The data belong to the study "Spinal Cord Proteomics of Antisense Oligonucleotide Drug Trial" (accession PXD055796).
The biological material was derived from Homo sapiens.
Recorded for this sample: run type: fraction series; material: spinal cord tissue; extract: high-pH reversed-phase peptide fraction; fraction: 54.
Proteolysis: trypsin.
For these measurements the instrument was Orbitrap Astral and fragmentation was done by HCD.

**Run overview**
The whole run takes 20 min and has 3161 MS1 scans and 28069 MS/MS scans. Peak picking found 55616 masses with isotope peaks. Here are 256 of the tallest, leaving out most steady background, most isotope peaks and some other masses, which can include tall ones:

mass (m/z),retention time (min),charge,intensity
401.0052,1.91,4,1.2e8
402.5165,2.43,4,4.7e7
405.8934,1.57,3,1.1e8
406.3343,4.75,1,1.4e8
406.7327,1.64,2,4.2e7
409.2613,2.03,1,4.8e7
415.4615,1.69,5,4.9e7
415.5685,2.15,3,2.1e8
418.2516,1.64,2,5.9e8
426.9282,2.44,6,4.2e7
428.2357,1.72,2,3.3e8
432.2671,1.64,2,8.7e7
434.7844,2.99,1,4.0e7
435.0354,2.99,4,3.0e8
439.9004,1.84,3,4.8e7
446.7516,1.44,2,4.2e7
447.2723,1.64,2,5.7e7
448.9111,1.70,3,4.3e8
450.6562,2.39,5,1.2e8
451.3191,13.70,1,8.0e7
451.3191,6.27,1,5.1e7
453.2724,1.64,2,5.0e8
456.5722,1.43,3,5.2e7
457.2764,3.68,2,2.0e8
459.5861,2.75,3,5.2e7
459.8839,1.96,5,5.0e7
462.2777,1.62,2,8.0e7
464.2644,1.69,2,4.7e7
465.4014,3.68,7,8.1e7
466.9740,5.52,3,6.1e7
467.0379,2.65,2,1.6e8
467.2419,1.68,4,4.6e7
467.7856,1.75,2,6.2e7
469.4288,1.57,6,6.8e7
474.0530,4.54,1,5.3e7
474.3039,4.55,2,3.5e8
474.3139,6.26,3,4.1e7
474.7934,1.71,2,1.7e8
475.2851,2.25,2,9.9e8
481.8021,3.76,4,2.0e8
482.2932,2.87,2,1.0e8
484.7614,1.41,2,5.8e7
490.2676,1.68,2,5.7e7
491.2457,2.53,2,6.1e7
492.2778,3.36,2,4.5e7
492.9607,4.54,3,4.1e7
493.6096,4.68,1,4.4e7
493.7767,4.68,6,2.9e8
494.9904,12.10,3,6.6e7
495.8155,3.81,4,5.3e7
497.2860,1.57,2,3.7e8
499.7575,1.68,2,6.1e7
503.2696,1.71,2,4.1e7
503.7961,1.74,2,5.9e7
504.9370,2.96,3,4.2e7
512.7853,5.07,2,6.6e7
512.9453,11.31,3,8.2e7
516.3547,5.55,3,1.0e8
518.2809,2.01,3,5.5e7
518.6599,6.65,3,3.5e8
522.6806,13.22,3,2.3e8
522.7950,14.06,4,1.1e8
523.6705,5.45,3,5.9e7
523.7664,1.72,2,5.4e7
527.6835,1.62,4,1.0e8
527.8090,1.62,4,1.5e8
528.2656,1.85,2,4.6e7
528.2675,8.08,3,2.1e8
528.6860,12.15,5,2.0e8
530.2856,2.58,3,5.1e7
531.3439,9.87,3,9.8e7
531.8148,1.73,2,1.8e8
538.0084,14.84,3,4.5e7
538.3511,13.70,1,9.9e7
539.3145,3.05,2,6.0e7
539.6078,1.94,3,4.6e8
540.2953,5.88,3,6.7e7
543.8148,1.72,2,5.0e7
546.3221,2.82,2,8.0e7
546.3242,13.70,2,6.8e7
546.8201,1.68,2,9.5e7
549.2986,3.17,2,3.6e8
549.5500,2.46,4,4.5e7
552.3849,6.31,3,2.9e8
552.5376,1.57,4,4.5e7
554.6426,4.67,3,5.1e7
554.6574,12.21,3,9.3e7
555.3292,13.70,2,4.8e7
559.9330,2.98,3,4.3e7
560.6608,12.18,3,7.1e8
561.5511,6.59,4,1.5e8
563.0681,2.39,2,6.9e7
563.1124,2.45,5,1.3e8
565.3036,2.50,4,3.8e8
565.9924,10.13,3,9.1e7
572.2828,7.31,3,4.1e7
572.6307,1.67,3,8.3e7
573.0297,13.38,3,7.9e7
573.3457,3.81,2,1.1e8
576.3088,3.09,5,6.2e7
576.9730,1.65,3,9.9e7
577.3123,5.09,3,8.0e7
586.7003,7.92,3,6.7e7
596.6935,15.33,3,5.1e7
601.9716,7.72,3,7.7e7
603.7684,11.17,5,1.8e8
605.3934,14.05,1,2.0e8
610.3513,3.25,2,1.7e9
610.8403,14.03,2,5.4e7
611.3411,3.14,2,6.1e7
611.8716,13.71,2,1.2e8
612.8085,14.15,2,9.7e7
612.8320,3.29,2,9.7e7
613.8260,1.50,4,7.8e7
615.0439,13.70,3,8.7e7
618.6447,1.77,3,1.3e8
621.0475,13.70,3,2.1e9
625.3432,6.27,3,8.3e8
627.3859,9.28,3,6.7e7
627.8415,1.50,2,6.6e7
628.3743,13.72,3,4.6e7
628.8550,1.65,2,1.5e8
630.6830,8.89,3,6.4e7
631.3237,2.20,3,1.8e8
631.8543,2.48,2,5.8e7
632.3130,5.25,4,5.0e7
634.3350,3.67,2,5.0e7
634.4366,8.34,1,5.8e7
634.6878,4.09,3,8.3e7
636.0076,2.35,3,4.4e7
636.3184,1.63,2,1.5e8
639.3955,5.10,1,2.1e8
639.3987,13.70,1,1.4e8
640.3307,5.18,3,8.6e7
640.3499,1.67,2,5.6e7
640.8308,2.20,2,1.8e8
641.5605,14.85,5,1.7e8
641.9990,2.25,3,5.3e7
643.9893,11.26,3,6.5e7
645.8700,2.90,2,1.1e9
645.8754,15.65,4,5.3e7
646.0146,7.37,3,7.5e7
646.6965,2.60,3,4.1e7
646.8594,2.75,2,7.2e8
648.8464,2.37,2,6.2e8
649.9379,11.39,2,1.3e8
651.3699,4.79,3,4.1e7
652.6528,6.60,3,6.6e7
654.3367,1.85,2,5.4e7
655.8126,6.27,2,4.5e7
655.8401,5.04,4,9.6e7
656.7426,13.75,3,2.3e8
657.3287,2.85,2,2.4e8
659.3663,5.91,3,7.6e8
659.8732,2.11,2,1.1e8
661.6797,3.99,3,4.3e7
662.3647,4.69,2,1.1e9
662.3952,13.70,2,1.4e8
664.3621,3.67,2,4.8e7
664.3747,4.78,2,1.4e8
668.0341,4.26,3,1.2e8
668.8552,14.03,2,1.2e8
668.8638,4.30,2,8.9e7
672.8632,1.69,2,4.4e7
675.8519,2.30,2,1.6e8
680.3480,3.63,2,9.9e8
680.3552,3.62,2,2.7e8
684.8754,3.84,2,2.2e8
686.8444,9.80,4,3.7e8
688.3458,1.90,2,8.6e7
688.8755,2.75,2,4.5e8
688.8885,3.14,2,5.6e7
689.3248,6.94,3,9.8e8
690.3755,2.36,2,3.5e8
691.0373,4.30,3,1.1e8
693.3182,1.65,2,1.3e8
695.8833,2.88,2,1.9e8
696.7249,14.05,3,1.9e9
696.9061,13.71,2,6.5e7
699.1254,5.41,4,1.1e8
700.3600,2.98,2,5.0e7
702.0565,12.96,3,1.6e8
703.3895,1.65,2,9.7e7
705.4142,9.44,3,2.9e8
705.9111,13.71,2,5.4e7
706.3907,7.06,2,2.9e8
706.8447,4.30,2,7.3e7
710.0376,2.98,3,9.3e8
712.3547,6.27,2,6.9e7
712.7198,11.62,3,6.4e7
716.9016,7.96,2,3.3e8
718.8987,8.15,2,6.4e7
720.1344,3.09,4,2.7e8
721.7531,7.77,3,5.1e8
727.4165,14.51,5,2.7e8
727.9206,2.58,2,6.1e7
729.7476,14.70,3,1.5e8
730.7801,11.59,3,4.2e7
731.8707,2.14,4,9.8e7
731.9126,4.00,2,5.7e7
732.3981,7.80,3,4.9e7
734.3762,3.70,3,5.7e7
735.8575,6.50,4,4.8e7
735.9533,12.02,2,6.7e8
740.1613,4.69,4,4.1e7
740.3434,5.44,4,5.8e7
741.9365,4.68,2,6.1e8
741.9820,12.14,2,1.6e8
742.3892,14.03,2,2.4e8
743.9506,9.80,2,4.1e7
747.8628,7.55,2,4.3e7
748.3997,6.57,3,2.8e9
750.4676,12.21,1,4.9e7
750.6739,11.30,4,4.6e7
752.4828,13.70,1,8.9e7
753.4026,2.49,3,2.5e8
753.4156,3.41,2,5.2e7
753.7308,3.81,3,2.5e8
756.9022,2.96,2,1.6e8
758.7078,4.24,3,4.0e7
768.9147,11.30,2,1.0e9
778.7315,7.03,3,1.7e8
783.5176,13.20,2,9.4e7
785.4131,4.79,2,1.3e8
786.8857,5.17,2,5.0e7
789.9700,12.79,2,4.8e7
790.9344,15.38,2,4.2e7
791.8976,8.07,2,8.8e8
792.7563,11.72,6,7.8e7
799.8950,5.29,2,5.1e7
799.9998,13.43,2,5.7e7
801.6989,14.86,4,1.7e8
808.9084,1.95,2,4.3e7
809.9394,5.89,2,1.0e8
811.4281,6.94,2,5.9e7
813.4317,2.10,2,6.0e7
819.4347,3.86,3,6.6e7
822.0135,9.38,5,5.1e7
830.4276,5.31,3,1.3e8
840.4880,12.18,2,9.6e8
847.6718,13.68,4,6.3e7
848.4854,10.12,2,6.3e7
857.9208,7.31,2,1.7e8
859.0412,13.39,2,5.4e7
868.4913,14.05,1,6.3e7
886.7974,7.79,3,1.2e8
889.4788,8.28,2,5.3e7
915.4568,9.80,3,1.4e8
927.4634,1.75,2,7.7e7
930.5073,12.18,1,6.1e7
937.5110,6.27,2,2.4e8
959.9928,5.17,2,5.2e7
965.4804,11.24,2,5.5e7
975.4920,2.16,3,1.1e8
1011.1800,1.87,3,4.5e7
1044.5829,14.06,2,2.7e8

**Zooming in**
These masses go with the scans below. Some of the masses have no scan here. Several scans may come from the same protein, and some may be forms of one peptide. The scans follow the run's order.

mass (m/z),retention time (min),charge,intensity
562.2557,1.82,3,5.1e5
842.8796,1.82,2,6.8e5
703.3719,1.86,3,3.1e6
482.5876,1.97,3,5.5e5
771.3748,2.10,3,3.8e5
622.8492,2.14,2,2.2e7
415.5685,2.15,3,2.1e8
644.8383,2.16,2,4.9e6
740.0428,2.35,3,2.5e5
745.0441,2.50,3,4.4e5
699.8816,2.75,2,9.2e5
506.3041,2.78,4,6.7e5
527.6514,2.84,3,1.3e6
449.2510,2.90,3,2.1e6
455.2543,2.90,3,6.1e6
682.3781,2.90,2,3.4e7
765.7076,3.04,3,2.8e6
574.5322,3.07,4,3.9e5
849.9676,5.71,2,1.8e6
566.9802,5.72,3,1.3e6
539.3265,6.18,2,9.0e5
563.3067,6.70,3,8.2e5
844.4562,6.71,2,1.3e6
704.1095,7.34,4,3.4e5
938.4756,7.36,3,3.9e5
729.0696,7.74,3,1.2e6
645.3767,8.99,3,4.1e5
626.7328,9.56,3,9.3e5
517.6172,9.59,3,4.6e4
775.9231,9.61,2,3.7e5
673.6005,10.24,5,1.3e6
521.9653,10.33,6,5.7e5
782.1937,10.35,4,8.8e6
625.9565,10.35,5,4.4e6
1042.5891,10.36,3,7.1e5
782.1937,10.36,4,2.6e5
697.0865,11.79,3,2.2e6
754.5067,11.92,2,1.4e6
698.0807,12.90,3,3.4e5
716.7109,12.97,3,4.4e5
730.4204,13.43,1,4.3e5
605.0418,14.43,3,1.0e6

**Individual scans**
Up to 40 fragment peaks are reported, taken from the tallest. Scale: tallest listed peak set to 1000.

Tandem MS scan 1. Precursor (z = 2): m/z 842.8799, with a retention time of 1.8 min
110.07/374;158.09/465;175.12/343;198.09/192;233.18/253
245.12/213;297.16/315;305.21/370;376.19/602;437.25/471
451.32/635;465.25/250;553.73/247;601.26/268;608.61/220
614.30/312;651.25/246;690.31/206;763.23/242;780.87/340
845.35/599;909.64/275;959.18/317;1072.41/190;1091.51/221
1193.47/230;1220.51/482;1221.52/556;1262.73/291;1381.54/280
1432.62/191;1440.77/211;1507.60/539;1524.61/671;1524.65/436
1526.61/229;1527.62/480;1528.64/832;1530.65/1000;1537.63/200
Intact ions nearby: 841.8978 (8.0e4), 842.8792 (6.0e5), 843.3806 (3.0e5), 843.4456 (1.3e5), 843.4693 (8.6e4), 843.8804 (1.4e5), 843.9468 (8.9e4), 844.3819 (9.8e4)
Assignments:
- 175.12: y1
- 376.19: y3
- 651.25: y5
- 1220.51: y10
- 465.25: b1
- 158.09: y1-NH3
- 245.12: y2-NH3
- 437.25: a1
- 305.21: tag ion
- 1221.52: y10 isotope
Shortlist:
  (+304.21)-C(+57.02)PQAC(+57.02)IC(+57.02)DNSR - probable, 90%

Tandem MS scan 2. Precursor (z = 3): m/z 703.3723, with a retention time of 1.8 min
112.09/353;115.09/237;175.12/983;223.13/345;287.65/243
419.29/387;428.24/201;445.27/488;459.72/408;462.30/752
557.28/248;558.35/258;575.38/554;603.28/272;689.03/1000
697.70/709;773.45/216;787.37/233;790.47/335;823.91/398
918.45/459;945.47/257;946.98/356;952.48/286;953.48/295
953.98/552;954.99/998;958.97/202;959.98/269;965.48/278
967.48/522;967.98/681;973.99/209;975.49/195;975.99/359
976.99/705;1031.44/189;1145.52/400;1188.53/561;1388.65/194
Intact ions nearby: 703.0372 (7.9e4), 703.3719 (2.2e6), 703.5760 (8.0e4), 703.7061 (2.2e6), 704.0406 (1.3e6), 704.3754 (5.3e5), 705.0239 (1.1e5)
Assignments:
- 175.12: y1
- 445.27: y3
- 223.13: y3++
- 287.65: y4++
- 918.45: y7
- 459.72: y7++
- 603.28: y10++
- 823.91: y14++
- 462.30: b1
- 575.38: b2
- 790.47: b4
- 428.24: y3-NH3
- 557.28: y4-NH3
- 787.37: y6-NH3
- 1188.53: y10-NH3
- 1388.65: y12-NH3
- 558.35: b2-NH3
- 773.45: b4-NH3
- 958.97: b14-NH3++
- 697.70: prec-NH3+++
- 112.09: Imm-R-NH3
Shortlist:
  (+304.21)-R(+0.98)LQSIGTENTEENRR - probable, 90%

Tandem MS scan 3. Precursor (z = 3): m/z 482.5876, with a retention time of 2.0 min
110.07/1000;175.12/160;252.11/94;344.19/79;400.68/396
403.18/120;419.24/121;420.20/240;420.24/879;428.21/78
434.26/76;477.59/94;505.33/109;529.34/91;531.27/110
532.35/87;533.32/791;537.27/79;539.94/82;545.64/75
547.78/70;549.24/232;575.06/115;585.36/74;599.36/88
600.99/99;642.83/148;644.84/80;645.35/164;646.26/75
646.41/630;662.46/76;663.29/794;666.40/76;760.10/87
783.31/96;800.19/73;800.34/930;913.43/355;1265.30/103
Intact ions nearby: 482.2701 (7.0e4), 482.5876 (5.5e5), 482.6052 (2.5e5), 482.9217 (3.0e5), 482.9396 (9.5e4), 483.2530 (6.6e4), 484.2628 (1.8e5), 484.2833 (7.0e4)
Assignments:
- 175.12: y1
- 420.20: y3
- 549.24: y4
- 663.29: y5
- 800.34: y6
- 400.68: y6++
- 913.43: y7
- 420.24: b1
- 533.32: b2
- 646.41: b3
- 403.18: y3-NH3
- 646.26: y5-NH3
- 783.31: y6-NH3
- 505.33: a2
- 252.11: int(HN)
- 110.07: Imm-H
Shortlist:
  (+304.21)-DIIHNENMR - confident, 99%

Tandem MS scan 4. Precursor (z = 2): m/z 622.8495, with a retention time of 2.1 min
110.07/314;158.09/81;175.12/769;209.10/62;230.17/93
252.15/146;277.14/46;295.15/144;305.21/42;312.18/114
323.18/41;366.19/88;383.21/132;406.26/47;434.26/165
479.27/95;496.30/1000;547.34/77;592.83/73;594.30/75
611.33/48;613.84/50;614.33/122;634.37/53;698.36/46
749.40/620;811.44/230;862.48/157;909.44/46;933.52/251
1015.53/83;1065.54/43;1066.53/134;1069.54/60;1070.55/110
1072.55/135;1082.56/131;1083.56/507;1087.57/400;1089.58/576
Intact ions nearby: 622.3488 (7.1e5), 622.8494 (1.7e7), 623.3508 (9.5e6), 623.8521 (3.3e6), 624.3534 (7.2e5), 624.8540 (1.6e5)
Assignments:
- 175.12: y1
- 312.18: y2
- 383.21: y3
- 496.30: y4
- 611.33: y5
- 698.36: y6
- 811.44: y7
- 434.26: b1
- 547.34: b2
- 634.37: b3
- 749.40: b4
- 862.48: b5
- 933.52: b6
- 158.09: y1-NH3
- 295.15: y2-NH3
- 366.19: y3-NH3
- 479.27: y4-NH3
- 594.30: y5-NH3
- 406.26: a1
- 613.84: prec-H2O++
- 614.33: prec-NH3++
- 209.10: int(AH)
- 110.07: Imm-H
- 305.21: tag ion
Shortlist:
  (+304.21)-ELSDIAHR - confident, 99%

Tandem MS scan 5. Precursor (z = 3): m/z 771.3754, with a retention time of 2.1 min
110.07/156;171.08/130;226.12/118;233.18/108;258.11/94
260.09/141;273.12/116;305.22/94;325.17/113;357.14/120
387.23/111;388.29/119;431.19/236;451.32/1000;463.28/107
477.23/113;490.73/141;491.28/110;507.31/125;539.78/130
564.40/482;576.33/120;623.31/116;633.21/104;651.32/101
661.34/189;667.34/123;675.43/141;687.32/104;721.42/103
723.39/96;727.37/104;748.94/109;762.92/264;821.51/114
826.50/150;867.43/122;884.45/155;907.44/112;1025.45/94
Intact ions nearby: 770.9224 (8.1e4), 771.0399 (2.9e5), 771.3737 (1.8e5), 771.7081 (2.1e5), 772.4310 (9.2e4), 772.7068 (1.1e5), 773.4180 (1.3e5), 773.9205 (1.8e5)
Assignments:
- 451.32: y1
- 564.40: y2
- 821.51: y4
- 507.31: b2
- 667.34: b3
- 675.43: y3-NH3
- 260.09: int(GSD)
- 273.12: int(SQG)
- 305.22: tag ion
Shortlist:
  (+304.21)-TTC(+57.02)M(+15.99)SSQGSDDEQIK(+304.21) picked at isotope +1 - likely, 65%

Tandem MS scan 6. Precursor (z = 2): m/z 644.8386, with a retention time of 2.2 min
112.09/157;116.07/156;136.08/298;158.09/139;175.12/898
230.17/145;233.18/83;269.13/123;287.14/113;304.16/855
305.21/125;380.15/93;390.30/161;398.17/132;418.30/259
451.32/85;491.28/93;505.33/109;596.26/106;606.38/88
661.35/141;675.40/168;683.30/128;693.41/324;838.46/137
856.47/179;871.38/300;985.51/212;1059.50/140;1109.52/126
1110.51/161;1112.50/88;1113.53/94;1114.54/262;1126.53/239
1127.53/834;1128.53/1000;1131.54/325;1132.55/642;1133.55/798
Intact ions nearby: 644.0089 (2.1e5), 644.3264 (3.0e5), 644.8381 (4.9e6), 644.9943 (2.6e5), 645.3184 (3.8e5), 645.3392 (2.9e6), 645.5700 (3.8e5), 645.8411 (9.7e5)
Assignments:
- 175.12: y1
- 304.16: y2
- 596.26: y4
- 683.30: y5
- 871.38: y7
- 418.30: b1
- 505.33: b2
- 606.38: b3
- 693.41: b4
- 856.47: b5
- 985.51: b6
- 158.09: y1-NH3
- 287.14: y2-NH3
- 675.40: b4-H2O
- 838.46: b5-H2O
- 390.30: a1
- 380.15: int(SYE)
- 112.09: Imm-R-NH3
- 136.08: Imm-Y
- 305.21: tag ion
Shortlist:
  (+304.21)-ISTSYEER - confident, 99%

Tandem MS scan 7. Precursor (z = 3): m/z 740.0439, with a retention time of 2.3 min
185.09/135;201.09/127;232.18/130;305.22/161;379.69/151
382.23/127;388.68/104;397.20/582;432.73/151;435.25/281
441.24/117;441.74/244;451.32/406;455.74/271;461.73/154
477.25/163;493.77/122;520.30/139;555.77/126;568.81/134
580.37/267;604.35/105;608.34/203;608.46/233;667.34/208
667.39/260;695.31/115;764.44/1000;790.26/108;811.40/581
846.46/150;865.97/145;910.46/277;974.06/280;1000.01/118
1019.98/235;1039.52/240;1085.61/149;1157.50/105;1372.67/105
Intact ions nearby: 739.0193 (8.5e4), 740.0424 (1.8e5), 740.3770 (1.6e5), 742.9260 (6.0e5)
Assignments:
- 451.32: y1
- 580.37: y2
- 667.39: y3
- 764.44: y4
- 520.30: b2
- 667.34: b3
- 811.40: b5
- 910.46: b6
- 846.46: b6-CH4SO
Shortlist:
  (+304.21)-SQM(+15.99)SGVEAAASDPSEK(+304.21) - confident, 99%

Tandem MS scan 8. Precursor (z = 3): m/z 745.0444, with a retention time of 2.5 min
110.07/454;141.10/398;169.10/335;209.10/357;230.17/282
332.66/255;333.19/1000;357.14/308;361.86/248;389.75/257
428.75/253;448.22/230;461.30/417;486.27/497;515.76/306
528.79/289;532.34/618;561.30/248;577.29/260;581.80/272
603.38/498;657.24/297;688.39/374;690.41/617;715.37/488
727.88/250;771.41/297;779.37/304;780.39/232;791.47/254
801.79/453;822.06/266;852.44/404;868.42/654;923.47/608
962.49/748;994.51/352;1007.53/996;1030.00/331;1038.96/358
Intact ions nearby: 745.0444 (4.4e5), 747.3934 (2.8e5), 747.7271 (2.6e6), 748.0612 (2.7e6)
Assignments:
- 333.19: y3
- 448.22: y4
- 561.30: y5
- 779.37: y7
- 461.30: b2
- 532.34: b3
- 603.38: b4
- 690.41: b5
- 791.47: b6
- 1007.53: b8
- 727.88: b13++
- 1030.00: b19++
- 715.37: y7-CH4SO
- 852.44: y8-CH4SO
- 923.47: y9-CH4SO
- 994.51: y10-CH4SO
- 110.07: Imm-H
Shortlist:
  (+304.21)-GVAASTTDPAAAHAM(+15.99)LDSAR - confident, 99%

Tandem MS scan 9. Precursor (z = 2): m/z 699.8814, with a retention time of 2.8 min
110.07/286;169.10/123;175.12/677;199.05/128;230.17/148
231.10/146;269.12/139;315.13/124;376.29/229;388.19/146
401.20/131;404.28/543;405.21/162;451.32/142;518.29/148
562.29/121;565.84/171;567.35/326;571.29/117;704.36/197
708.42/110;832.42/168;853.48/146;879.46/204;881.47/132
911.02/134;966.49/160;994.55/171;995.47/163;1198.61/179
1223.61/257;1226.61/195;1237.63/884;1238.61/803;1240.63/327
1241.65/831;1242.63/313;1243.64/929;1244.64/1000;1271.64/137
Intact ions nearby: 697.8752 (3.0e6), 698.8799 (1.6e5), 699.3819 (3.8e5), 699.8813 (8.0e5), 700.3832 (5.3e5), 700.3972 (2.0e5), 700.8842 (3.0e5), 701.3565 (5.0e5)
Assignments:
- 175.12: y1
- 405.21: y3
- 518.29: y4
- 704.36: y6
- 832.42: y7
- 995.47: y8
- 404.28: b1
- 567.35: b2
- 881.47: b5
- 994.55: b6
- 388.19: y3-NH3
- 376.29: a1
- 853.48: a5
- 315.13: int(QGE)
Shortlist:
  (+304.21)-VYQGEITER - confident, 99%

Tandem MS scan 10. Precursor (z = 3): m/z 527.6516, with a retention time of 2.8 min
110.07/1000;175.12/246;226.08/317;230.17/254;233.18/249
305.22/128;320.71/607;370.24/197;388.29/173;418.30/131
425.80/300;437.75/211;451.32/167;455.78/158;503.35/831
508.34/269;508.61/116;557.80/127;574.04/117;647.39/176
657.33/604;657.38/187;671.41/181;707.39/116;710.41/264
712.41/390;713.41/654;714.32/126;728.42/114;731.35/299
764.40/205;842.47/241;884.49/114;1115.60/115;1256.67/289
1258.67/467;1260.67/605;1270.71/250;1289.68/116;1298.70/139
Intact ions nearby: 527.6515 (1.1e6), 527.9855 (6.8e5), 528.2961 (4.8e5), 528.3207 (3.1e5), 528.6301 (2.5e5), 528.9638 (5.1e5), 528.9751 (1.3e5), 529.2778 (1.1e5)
Assignments:
- 451.32: y1
- 508.34: y2
- 671.41: y3
- 728.42: y4
- 842.47: y5
- 503.35: b2
- 320.71: b3++
- 370.24: b4++
- 455.78: b6++
- 110.07: Imm-H
Shortlist:
  (+304.21)-VVHVNGYGK(+304.21) - confident, 99%

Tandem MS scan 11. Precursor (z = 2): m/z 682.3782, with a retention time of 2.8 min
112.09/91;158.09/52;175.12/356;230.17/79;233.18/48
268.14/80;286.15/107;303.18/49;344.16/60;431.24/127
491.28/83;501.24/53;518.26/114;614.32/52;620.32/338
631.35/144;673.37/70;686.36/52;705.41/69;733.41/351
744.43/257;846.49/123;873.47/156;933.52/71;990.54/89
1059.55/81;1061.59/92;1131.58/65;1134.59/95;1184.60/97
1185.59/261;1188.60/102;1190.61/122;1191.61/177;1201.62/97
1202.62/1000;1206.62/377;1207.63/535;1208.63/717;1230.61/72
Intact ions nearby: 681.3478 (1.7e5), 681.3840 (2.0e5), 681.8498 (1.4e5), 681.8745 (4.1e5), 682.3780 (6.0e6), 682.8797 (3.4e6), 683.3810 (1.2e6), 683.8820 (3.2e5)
Assignments:
- 175.12: y1
- 303.18: y2
- 431.24: y4
- 518.26: y5
- 631.35: y6
- 744.43: y7
- 873.47: y8
- 491.28: b2
- 620.32: b3
- 733.41: b4
- 846.49: b5
- 933.52: b6
- 990.54: b7
- 1061.59: b8
- 158.09: y1-NH3
- 286.15: y2-NH3
- 501.24: y5-NH3
- 614.32: y6-NH3
- 705.41: a4
- 673.37: prec-H2O++
- 344.16: int(SGAQ)
- 112.09: Imm-R-NH3
Shortlist:
  (+304.21)-GEEILSGAQR - confident, 99%

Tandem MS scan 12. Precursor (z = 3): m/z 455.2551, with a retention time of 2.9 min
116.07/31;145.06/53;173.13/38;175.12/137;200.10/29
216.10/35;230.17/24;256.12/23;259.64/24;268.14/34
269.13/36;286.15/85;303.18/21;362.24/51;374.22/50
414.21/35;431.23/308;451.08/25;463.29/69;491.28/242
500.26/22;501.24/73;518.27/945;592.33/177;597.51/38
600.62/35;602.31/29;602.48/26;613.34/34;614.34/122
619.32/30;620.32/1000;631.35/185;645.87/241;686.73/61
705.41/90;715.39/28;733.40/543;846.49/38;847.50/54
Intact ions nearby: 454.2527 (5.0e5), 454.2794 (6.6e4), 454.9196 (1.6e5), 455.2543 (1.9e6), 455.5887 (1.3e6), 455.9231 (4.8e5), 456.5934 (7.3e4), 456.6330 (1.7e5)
The same neutral mass as scan 11, in a different charge state and at about the same time. Recurring here: scan 11's b3, b4, b5, y1, y2, y4, y5 and y6.
Assignments:
- 175.12: y1
- 303.18: y2
- 374.22: y3
- 431.23: y4
- 518.27: y5
- 259.64: y5++
- 631.35: y6
- 362.24: b1
- 491.28: b2
- 620.32: b3
- 733.40: b4
- 846.49: b5
- 286.15: y2-NH3
- 414.21: y4-NH3
- 500.26: y5-H2O
- 501.24: y5-NH3
- 613.34: y6-H2O
- 602.31: b3-H2O
- 715.39: b4-H2O
- 463.29: a2
- 592.33: a3
- 705.41: a4
- 145.06: int(SG)
- 200.10: int(AQ)
- 216.10: int(SGA)
Shortlist:
  (+304.21)-GEEILSGAQR - confident, 99%

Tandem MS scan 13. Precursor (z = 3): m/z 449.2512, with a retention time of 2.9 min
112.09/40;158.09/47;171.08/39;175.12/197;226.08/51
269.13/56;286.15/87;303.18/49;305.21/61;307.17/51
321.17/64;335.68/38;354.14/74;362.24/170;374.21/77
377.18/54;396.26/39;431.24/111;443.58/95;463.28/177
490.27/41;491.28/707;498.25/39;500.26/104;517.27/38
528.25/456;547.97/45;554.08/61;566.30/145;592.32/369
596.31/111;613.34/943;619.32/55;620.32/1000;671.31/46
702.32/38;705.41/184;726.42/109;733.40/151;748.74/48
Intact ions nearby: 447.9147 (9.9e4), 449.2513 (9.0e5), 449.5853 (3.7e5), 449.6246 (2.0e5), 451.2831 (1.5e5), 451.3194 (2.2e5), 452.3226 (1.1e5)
Against scan 11, the neutral mass is about 18.01 Da lighter. Shared peaks include scan 11's b2, b3, b4, y1, y2 and y4. Shifted by that mass: scan 11's y5 to 500.26, y6 to 613.34, y7 to 726.42.
Assignments:
- 175.12: y1
- 303.18: y2
- 374.21: y3
- 431.24: y4
- 500.26: y5
- 613.34: y6
- 307.17: y6++
- 726.42: y7
- 362.24: b1
- 491.28: b2
- 620.32: b3
- 733.40: b4
- 158.09: y1-NH3
- 286.15: y2-NH3
- 596.31: y6-NH3
- 463.28: a2
- 592.32: a3
- 705.41: a4
- 112.09: Imm-R-NH3
- 305.21: tag ion
Shortlist:
  (+304.21)-GEEILS(-18.01)GAQR - probable, 90%

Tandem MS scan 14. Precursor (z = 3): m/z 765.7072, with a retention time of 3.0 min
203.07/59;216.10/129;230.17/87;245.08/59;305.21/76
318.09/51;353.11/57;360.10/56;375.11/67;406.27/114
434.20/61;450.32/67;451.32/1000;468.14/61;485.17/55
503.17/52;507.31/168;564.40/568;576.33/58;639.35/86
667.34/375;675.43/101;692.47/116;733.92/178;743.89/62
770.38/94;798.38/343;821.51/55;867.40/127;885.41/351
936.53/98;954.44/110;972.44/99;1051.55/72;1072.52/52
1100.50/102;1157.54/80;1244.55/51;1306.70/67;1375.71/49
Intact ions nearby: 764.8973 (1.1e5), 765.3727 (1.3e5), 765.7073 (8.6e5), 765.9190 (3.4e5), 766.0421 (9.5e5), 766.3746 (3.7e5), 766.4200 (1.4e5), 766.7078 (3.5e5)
Assignments:
- 451.32: y1
- 564.40: y2
- 692.47: y3
- 821.51: y4
- 936.53: y5
- 1051.55: y6
- 406.27: b1
- 507.31: b2
- 667.34: b3
- 798.38: b4
- 885.41: b5
- 972.44: b6
- 1100.50: b7
- 1157.54: b8
- 1244.55: b9
- 675.43: y3-NH3
- 867.40: b5-H2O
- 954.44: b6-H2O
- 639.35: a3
- 770.38: a4
- 203.07: int(SD)
- 216.10: int(SQ)
- 245.08: int(DE)
- 318.09: int(SDD)
- 360.10: int(DDE)
- 375.11: int(GSDD)
- 305.21: tag ion
Shortlist:
  (+304.21)-TTC(+57.02)MSSQGSDDEQIK(+304.21) - confident, 99%

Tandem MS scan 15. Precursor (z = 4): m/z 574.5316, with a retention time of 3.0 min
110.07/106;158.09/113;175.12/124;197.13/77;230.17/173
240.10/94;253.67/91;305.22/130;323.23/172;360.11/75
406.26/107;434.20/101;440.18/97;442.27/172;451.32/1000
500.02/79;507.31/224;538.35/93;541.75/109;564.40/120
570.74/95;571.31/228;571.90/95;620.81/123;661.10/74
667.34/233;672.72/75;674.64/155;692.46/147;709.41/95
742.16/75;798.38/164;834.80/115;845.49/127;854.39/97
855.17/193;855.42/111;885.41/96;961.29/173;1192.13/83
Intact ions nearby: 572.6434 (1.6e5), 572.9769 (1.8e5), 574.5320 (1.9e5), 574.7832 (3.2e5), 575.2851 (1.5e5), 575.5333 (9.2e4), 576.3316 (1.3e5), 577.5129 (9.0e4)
Same neutral mass as scan 14, in a different charge state and at about the same time. The peaks in common include that scan's b1, b2, b3, b4, b5, y1, y2 and y3.
Assignments:
- 451.32: y1
- 564.40: y2
- 692.46: y3
- 406.26: b1
- 507.31: b2
- 667.34: b3
- 798.38: b4
- 885.41: b5
- 360.11: int(DDE)
- 305.22: tag ion
Shortlist:
  (+304.21)-TTC(+57.02)MSSQGSDDEQIK(+304.21) - confident, 99%

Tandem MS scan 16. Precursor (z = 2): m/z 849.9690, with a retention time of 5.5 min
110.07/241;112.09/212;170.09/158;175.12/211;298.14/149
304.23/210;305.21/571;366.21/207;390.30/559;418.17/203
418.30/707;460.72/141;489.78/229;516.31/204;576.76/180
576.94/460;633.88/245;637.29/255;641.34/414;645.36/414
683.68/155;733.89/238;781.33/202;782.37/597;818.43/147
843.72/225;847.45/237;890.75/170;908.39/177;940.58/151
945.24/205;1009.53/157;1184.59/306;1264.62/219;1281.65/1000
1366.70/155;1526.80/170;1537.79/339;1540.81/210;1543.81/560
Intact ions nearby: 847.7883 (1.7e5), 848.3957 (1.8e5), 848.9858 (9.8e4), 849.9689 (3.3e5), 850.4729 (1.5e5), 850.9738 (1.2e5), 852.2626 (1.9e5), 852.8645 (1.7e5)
Assignments:
- 175.12: y1
- 516.31: y4
- 645.36: y5
- 1184.59: y10
- 1281.65: y11
- 641.34: y11++
- 418.30: b1
- 1264.62: y11-NH3
- 390.30: a1
- 637.29: int(PPAQQD)
- 112.09: Imm-R-NH3
- 305.21: tag ion
Shortlist:
  (+304.21)-LPPAQQDEIIDR - probable, 90%

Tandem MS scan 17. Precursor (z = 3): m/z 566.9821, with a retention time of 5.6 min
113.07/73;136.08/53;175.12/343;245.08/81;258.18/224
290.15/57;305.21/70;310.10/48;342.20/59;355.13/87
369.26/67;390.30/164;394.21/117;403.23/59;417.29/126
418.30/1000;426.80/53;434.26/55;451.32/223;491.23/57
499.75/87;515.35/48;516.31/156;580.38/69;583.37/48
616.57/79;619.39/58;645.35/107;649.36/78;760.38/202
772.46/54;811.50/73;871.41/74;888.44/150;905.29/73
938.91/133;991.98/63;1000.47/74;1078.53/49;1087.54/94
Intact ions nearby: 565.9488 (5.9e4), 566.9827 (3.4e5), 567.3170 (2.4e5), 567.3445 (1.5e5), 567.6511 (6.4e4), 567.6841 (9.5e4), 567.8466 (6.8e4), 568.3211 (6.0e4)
Same neutral mass as scan 16, at another charge and at about the same time. Shared peaks include scan 16's b1, y1, y4 and y5.
Assignments:
- 175.12: y1
- 290.15: y2
- 403.23: y3
- 516.31: y4
- 645.35: y5
- 760.38: y6
- 888.44: y7
- 1087.54: y9
- 418.30: b1
- 515.35: b2
- 811.50: b5
- 871.41: y7-NH3
- 499.75: y8-H2O++
- 390.30: a1
- 245.08: int(DE)
- 342.20: int(IID)
- 394.21: int(PPAQ)
- 305.21: tag ion
Shortlist:
  (+304.21)-LPPAQQDEIIDR - confident, 99%

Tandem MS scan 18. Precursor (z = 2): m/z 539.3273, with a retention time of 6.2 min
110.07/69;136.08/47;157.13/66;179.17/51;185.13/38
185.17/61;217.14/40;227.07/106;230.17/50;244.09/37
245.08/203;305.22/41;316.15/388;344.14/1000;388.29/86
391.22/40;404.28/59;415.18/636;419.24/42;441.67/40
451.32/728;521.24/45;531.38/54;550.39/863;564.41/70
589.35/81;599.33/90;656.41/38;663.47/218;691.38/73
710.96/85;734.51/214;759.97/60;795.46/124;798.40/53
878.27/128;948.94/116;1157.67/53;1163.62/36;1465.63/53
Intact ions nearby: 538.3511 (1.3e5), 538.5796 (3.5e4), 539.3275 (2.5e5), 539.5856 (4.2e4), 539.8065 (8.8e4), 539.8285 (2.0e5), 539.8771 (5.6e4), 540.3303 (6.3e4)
Assignments:
- 451.32: y1
- 550.39: y2
- 663.47: y3
- 734.51: y4
- 245.08: b2
- 344.14: b3
- 415.18: b4
- 227.07: b2-H2O
- 316.15: a3
- 157.13: int(AI-CO)
- 185.13: int(AI)
- 305.22: tag ion
Shortlist:
  (+42.01)-SDVAIVK(+304.21) - confident, 99%

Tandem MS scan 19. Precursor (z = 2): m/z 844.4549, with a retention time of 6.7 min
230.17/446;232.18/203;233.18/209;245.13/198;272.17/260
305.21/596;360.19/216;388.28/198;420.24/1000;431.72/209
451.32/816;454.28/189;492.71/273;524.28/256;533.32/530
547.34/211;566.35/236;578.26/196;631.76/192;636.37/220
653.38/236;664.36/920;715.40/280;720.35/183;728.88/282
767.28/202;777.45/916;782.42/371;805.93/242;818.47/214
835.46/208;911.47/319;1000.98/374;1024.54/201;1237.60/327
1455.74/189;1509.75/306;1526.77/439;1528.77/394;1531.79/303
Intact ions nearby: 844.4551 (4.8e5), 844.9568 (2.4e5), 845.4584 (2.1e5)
Assignments:
- 451.32: y1
- 566.35: y2
- 653.38: y3
- 782.42: y4
- 911.47: y5
- 1024.54: y6
- 420.24: b1
- 533.32: b2
- 664.36: b3
- 777.45: b4
- 1237.60: b8
- 636.37: a3
- 835.46: prec-H2O++
- 245.13: int(LM)
- 305.21: tag ion
Shortlist:
  (+304.21)-DLMLEESDK(+304.21) - confident, 99%

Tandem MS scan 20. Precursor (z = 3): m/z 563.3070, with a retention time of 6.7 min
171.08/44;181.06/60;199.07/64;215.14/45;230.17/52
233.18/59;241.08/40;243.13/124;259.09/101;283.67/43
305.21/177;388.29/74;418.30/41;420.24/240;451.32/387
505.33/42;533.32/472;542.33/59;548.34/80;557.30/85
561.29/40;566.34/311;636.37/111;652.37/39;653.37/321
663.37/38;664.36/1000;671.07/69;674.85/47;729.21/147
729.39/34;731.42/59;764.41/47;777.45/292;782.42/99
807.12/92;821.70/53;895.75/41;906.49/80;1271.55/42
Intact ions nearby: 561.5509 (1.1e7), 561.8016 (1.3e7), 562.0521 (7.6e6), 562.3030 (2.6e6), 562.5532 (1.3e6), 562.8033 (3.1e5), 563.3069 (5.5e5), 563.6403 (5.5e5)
The same neutral mass as scan 19, in a different charge state and at about the same time. Recurring here: scan 19's b1, b2, b3, b4, y1, y2, y3 and y4.
Assignments:
- 451.32: y1
- 566.34: y2
- 283.67: y2++
- 653.37: y3
- 782.42: y4
- 420.24: b1
- 533.32: b2
- 664.36: b3
- 777.45: b4
- 906.49: b5
- 548.34: y2-H2O
- 764.41: y4-H2O
- 505.33: a2
- 636.37: a3
- 557.30: prec-H2O+++
- 215.14: int(LE-CO)
- 241.08: int(EE-H2O)
- 243.13: int(LE)
- 259.09: int(EE)
- 305.21: tag ion
Shortlist:
  (+304.21)-DLMLEESDK(+304.21) - confident, 99%

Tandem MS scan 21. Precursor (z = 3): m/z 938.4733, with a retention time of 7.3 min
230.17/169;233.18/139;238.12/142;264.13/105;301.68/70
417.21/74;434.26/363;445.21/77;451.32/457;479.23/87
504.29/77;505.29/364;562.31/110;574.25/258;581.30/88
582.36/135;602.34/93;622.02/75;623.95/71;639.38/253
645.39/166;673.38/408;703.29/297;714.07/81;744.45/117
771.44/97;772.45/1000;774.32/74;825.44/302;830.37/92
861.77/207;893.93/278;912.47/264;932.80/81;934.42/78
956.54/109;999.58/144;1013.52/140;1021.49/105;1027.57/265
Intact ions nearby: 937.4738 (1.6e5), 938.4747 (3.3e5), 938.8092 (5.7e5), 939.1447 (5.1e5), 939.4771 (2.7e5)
Assignments:
- 451.32: y1
- 582.36: y2
- 639.38: y3
- 825.44: y5
- 912.47: y6
- 1013.52: y7
- 893.93: y14++
- 1021.49: y17++
- 434.26: b1
- 505.29: b2
- 602.34: b3
- 673.38: b4
- 772.45: b5
- 956.54: b7
- 1027.57: b8
- 645.39: a4
- 744.45: a5
- 999.58: a8
- 932.80: prec-NH3+++
- 445.21: int(PPSY)
- 574.25: int(PPSYE)
- 703.29: int(PPSYEE)
Shortlist:
  (+304.21)-EAPAVPSAPPSYEEATSGEGMK(+304.21) - confident, 99%

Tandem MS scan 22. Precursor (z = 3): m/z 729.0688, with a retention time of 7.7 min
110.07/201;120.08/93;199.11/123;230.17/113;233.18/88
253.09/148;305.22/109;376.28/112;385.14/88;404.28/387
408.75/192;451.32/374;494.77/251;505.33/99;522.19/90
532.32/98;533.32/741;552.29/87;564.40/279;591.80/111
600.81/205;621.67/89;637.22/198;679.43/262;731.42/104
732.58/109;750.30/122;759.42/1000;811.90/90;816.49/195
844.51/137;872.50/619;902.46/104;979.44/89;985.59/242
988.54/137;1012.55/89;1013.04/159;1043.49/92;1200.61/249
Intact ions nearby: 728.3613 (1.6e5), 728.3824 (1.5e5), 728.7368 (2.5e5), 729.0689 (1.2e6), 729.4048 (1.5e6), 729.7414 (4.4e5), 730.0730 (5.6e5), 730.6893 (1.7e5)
Assignments:
- 451.32: y1
- 564.40: y2
- 679.43: y3
- 816.49: y4
- 408.75: y4++
- 988.54: y6
- 494.77: y6++
- 552.29: y7++
- 1200.61: y8
- 600.81: y8++
- 404.28: b1
- 533.32: b2
- 759.42: b4
- 872.50: b5
- 985.59: b6
- 591.80: y8-H2O++
- 376.28: a1
- 505.33: a2
- 731.42: a4
- 844.51: a5
- 253.09: int(DH)
- 385.14: int(PDGD)
- 522.19: int(PDGDH)
- 637.22: int(PDGDHD)
- 110.07: Imm-H
- 305.22: tag ion
Shortlist:
  (+304.21)-VEPEILPDGDHDLK(+304.21) - confident, 99%

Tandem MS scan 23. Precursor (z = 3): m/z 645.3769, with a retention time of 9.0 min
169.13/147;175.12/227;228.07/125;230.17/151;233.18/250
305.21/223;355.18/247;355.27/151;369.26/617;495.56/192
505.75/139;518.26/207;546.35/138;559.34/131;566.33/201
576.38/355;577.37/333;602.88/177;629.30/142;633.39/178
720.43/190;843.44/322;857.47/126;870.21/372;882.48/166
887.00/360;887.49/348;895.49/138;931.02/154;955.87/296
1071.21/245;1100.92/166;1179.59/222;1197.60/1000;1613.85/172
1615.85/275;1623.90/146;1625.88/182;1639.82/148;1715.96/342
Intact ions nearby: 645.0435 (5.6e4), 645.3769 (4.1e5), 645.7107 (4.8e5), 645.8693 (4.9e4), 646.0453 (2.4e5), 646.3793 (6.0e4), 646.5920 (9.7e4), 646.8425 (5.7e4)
Assignments:
- 175.12: y1
- 629.30: y5
- 843.44: y7
- 1197.60: y10
- 369.26: b1++
- 546.35: b4++
- 602.88: b5++
- 1179.59: y10-H2O
- 305.21: tag ion
Shortlist:
  (+304.21)-K(+304.21)PWALTFSYGR - confident, 98%

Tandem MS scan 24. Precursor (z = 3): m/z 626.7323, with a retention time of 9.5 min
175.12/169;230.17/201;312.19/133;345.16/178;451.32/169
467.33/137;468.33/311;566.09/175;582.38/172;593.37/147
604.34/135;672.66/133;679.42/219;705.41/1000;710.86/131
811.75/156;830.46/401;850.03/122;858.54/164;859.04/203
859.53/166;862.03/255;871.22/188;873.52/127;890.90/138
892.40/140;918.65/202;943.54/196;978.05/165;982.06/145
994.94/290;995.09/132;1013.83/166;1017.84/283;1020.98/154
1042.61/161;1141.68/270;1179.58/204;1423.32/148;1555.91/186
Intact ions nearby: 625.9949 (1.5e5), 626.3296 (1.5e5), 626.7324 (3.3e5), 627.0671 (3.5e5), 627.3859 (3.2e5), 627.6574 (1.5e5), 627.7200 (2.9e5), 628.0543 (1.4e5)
Assignments:
- 175.12: y1
- 830.46: y7
- 943.54: y8
- 1042.61: y9
- 1141.68: y10
- 468.33: b3++
Shortlist:
  (+304.21)-K(+304.21)VVLPTLAC(+57.02)LR - confident, 99%

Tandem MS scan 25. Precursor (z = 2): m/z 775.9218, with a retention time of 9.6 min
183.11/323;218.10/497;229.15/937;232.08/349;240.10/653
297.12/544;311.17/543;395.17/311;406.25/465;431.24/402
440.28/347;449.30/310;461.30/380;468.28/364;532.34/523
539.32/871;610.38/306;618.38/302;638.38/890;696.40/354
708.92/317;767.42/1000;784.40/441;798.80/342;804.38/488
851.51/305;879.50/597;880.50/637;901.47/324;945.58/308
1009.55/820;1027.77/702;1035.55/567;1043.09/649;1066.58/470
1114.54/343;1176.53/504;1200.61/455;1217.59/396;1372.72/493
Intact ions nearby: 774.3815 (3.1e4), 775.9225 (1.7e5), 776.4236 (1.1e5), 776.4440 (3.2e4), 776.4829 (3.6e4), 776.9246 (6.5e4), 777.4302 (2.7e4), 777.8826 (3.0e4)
Assignments:
- 229.15: y2
- 468.28: b1
- 539.32: b2
- 638.38: b3
- 767.42: b4
- 880.50: b5
- 1009.55: b6
- 1066.58: b7
- 440.28: a1
- 610.38: a3
Shortlist:
  (+304.21)-YAVELEGQQPI - confident, 99%

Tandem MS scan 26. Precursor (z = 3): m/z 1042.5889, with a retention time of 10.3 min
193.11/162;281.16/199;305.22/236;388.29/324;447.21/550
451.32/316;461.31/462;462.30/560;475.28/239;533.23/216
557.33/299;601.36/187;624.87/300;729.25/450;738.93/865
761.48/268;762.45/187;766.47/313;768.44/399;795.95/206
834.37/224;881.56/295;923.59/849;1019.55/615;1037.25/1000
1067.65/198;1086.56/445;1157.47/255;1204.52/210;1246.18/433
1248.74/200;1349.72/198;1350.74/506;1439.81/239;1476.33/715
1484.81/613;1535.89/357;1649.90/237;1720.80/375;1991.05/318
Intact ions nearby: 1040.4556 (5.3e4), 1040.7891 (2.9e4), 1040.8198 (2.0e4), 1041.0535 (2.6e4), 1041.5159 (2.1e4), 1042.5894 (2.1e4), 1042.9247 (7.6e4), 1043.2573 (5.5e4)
Assignments:
- 1535.89: y10
- 768.44: y10++
- 1649.90: y11
- 923.59: b2
- 462.30: b2++
- 1248.74: b5
- 624.87: b5++
- 738.93: b7++
- 795.95: b8++
- 1476.33: b17++
- 1991.05: y14-H2O
Shortlist:
  (+304.21)-WK(+304.21)PPMIDNPSYQGIWK(+304.21)PR - probable, 90%

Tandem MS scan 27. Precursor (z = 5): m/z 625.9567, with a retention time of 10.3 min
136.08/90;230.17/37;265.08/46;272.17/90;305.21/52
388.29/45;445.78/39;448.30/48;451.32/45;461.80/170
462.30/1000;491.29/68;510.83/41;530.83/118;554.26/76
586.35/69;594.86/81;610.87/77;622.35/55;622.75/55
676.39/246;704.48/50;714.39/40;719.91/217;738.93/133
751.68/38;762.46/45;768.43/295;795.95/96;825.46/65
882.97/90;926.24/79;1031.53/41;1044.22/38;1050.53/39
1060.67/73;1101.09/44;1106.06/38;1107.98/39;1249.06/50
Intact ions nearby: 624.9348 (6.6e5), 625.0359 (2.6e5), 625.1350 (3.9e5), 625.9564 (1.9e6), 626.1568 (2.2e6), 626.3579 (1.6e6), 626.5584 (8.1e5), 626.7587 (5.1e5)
The same neutral mass as scan 26, at another charge and at about the same time. Shared peaks include scan 26's b2++, b7++, b8++ and y10++.
Assignments:
- 272.17: y2
- 704.48: y3
- 445.78: y4++
- 1060.67: y6
- 530.83: y6++
- 594.86: y7++
- 676.39: y8++
- 719.91: y9++
- 768.43: y10++
- 825.46: y11++
- 882.97: y12++
- 491.29: b1
- 462.30: b2++
- 510.83: b3++
- 738.93: b7++
- 795.95: b8++
- 586.35: y7-NH3++
- 622.35: prec-H2O^5
- 554.26: int(PPMID)
- 136.08: Imm-Y
- 305.21: tag ion
Shortlist:
  (+304.21)-WK(+304.21)PPMIDNPSYQGIWK(+304.21)PR - confident, 99%

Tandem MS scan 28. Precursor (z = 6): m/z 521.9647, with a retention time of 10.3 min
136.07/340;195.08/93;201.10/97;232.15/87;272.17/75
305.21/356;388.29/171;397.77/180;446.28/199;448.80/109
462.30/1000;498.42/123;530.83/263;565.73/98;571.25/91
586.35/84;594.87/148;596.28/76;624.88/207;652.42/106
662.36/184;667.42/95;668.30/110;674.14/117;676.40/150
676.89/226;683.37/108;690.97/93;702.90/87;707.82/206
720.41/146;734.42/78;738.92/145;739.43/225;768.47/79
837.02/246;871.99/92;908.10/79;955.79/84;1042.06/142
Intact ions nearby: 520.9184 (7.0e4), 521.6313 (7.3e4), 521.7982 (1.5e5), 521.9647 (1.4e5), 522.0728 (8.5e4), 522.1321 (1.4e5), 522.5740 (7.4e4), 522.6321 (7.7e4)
Assignments:
- 272.17: y2
- 530.83: y6++
- 594.87: y7++
- 676.40: y8++
- 462.30: b2++
- 624.88: b5++
- 738.92: b7++
- 586.35: y7-NH3++
- 571.25: int(PMIDN)
- 668.30: int(PPMIDN)
- 136.07: Imm-Y
- 305.21: tag ion
- 676.89: y8++ isotope
Shortlist:
  (+304.21)-WK(+304.21)PPMIDNPSYQGIWK(+304.21)PR picked at isotope +1 - probable, 85%

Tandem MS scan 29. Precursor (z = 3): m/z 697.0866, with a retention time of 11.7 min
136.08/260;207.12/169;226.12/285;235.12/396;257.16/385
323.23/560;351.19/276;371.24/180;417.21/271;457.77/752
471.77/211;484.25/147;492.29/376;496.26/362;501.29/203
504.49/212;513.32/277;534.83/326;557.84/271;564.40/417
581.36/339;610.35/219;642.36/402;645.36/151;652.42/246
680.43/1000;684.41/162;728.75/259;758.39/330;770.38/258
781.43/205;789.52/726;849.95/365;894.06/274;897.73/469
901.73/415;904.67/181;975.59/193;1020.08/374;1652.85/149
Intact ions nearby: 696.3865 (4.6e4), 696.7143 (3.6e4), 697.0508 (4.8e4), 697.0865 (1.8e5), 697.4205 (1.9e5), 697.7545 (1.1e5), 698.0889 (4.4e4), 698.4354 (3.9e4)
Assignments:
- 564.40: y2
- 789.52: y4
- 975.59: y5
- 581.36: b2
- 680.43: b3
- 457.77: b5++
- 501.29: b6++
- 557.84: b7++
- 492.29: b6-H2O++
- 136.08: Imm-Y
Shortlist:
  (+304.21)-LYVPHSLWPQIK(+304.21) - confident, 99%

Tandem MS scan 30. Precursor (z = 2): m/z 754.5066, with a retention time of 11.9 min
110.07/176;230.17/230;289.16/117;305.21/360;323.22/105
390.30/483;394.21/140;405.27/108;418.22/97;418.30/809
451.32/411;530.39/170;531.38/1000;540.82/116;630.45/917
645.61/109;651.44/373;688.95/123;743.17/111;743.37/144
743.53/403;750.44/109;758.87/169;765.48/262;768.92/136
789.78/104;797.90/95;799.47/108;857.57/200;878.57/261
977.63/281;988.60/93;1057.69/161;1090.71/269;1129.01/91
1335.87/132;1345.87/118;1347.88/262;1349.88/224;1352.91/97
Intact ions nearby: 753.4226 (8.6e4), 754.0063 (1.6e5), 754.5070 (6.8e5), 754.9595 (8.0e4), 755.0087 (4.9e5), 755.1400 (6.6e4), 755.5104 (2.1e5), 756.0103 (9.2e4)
Assignments:
- 451.32: y1
- 651.44: y3
- 765.48: y4
- 878.57: y5
- 977.63: y6
- 1090.71: y7
- 418.30: b1
- 531.38: b2
- 630.45: b3
- 743.53: b4
- 857.57: b5
- 1057.69: b7
- 390.30: a1
- 305.21: tag ion
Shortlist:
  (+304.21)-LIVLNSLK(+304.21) - probable, 85%
  (+304.21)-LLVLNSLK(+304.21) - unlikely, 10%
I/L variants: identical fragment masses.

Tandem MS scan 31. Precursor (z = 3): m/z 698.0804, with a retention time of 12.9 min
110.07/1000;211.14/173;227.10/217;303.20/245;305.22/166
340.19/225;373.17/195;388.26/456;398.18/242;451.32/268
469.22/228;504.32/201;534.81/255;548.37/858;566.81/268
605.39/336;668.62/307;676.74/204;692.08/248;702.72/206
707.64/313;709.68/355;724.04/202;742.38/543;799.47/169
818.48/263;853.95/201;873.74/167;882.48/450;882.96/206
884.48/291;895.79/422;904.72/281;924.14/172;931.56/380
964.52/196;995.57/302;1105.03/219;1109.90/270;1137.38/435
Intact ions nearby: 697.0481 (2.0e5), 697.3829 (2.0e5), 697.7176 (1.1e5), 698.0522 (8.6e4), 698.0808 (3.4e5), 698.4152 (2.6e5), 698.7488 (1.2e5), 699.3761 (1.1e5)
Assignments:
- 451.32: y1
- 548.37: y2
- 882.48: b5
- 995.57: b6
- 566.81: b7++
- 818.48: b5-CH4SO
- 931.56: b6-CH4SO
- 692.08: prec-H2O+++
- 110.07: Imm-H
- 305.22: tag ion
Shortlist:
  (+304.21)-M(+15.99)PLYGLHLWLPK(+304.21) - probable, 90%

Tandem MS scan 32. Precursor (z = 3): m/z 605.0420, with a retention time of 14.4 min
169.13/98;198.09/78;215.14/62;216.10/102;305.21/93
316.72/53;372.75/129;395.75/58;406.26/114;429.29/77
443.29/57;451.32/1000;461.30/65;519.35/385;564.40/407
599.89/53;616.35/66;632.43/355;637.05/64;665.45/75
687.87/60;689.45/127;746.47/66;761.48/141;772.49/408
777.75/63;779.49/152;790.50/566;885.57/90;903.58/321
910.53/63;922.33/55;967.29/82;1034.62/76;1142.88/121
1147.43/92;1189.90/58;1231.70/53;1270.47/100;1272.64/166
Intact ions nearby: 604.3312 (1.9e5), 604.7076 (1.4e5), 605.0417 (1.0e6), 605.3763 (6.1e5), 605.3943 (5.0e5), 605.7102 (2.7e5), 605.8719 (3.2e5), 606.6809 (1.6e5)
Assignments:
- 451.32: y1
- 564.40: y2
- 665.45: y3
- 779.49: y4
- 910.53: y5
- 406.26: b1
- 519.35: b2
- 632.43: b3
- 689.45: b4
- 790.50: b5
- 903.58: b6
- 1034.62: b7
- 761.48: y4-H2O
- 772.49: b5-H2O
- 885.57: b6-H2O
- 1231.70: b9-H2O
- 198.09: int(NT-H2O)
- 215.14: int(TI)
- 216.10: int(NT)
- 305.21: tag ion
Shortlist:
  (+304.21)-TILGTIMNTIK(+304.21) - confident, 99%

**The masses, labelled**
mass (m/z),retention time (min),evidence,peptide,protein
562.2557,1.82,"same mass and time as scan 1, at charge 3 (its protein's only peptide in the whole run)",(+304.21)-C(+57.02)PQAC(+57.02)IC(+57.02)DNSR,CHADL (rests on one peptide)
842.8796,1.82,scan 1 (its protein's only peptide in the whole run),(+304.21)-C(+57.02)PQAC(+57.02)IC(+57.02)DNSR,CHADL (rests on one peptide)
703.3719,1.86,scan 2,(+304.21)-R(+0.98)LQSIGTENTEENRR,ALDOA
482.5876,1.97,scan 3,(+304.21)-DIIHNENMR,EZR
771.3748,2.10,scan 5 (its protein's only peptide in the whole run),(+304.21)-TTC(+57.02)M(+15.99)SSQGSDDEQIK(+304.21) picked at isotope +1 (uncertain),"SEPTIN10, if the peptide is right (rests on one peptide)"
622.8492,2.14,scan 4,(+304.21)-ELSDIAHR,ALDOA
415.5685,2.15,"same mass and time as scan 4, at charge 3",(+304.21)-ELSDIAHR,ALDOA
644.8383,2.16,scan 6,(+304.21)-ISTSYEER,WDR7
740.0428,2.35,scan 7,(+304.21)-SQM(+15.99)SGVEAAASDPSEK(+304.21),FKBP15
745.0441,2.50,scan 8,(+304.21)-GVAASTTDPAAAHAM(+15.99)LDSAR,TLN2
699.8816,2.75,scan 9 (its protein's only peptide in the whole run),(+304.21)-VYQGEITER,ITIH5 (rests on one peptide)
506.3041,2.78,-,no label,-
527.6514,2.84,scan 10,(+304.21)-VVHVNGYGK(+304.21),DLD
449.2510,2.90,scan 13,(+304.21)-GEEILS(-18.01)GAQR,DARS1
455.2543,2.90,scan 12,(+304.21)-GEEILSGAQR,DARS1
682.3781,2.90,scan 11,(+304.21)-GEEILSGAQR,DARS1
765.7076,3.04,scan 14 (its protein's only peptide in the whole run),(+304.21)-TTC(+57.02)MSSQGSDDEQIK(+304.21),SEPTIN10 (rests on one peptide)
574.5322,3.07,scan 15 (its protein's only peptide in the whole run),(+304.21)-TTC(+57.02)MSSQGSDDEQIK(+304.21),SEPTIN10 (rests on one peptide)
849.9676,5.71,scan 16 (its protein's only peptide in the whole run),(+304.21)-LPPAQQDEIIDR,C1orf198 (rests on one peptide)
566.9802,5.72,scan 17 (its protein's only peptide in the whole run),(+304.21)-LPPAQQDEIIDR,C1orf198 (rests on one peptide)
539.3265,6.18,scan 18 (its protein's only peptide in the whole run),(+42.01)-SDVAIVK(+304.21),AKT1 (rests on one peptide)
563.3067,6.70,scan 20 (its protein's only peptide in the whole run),(+304.21)-DLMLEESDK(+304.21),DNAJC12 (rests on one peptide)
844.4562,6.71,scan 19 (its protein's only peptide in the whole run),(+304.21)-DLMLEESDK(+304.21),DNAJC12 (rests on one peptide)
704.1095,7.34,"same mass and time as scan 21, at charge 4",(+304.21)-EAPAVPSAPPSYEEATSGEGMK(+304.21),FAIM2
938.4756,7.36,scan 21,(+304.21)-EAPAVPSAPPSYEEATSGEGMK(+304.21),FAIM2
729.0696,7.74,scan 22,(+304.21)-VEPEILPDGDHDLK(+304.21),ALDOA (or a close relative)
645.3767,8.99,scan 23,(+304.21)-K(+304.21)PWALTFSYGR,ALDOA
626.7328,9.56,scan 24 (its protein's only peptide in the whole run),(+304.21)-K(+304.21)VVLPTLAC(+57.02)LR,PLCB1 (rests on one peptide)
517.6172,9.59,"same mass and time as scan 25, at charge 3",(+304.21)-YAVELEGQQPI,ALDH4A1
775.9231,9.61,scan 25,(+304.21)-YAVELEGQQPI,ALDH4A1
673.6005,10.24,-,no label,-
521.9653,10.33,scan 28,(+304.21)-WK(+304.21)PPMIDNPSYQGIWK(+304.21)PR picked at isotope +1,CANX
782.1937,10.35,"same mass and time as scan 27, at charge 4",(+304.21)-WK(+304.21)PPMIDNPSYQGIWK(+304.21)PR,CANX
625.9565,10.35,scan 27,(+304.21)-WK(+304.21)PPMIDNPSYQGIWK(+304.21)PR,CANX
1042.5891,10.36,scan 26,(+304.21)-WK(+304.21)PPMIDNPSYQGIWK(+304.21)PR,CANX
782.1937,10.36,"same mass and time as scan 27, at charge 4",(+304.21)-WK(+304.21)PPMIDNPSYQGIWK(+304.21)PR,CANX
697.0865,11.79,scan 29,(+304.21)-LYVPHSLWPQIK(+304.21),ALDH4A1
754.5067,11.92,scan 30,(+304.21)-LIVLNSLK(+304.21),LRRC8A (or a close relative)
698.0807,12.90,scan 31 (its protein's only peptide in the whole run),(+304.21)-M(+15.99)PLYGLHLWLPK(+304.21),MT-ND4 (rests on one peptide)
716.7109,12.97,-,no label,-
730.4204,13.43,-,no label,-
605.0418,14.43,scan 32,(+304.21)-TILGTIMNTIK(+304.21),FKBP15

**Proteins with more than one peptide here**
- Scans 2, 4, 22 and 23: 4 peptides of Fructose-bisphosphate aldolase A (ALDOA, P04075). These scans cover residues 15-22, 43-57, 187-200 and 294-304 of its 364 residues. 1 of the peptides could also come from a close relative.
- Scans 7 and 32: 2 peptides of FK506-binding protein 15 (FKBP15, Q5T1M5). These scans cover residues 871-886 and 912-922 of its 1219 residues.
- Scans 25 and 29: 2 peptides of Delta-1-pyrroline-5-carboxylate dehydrogenase, mitochondrial (ALDH4A1, P30038). These scans cover residues 176-186 and 354-365 of its 563 residues.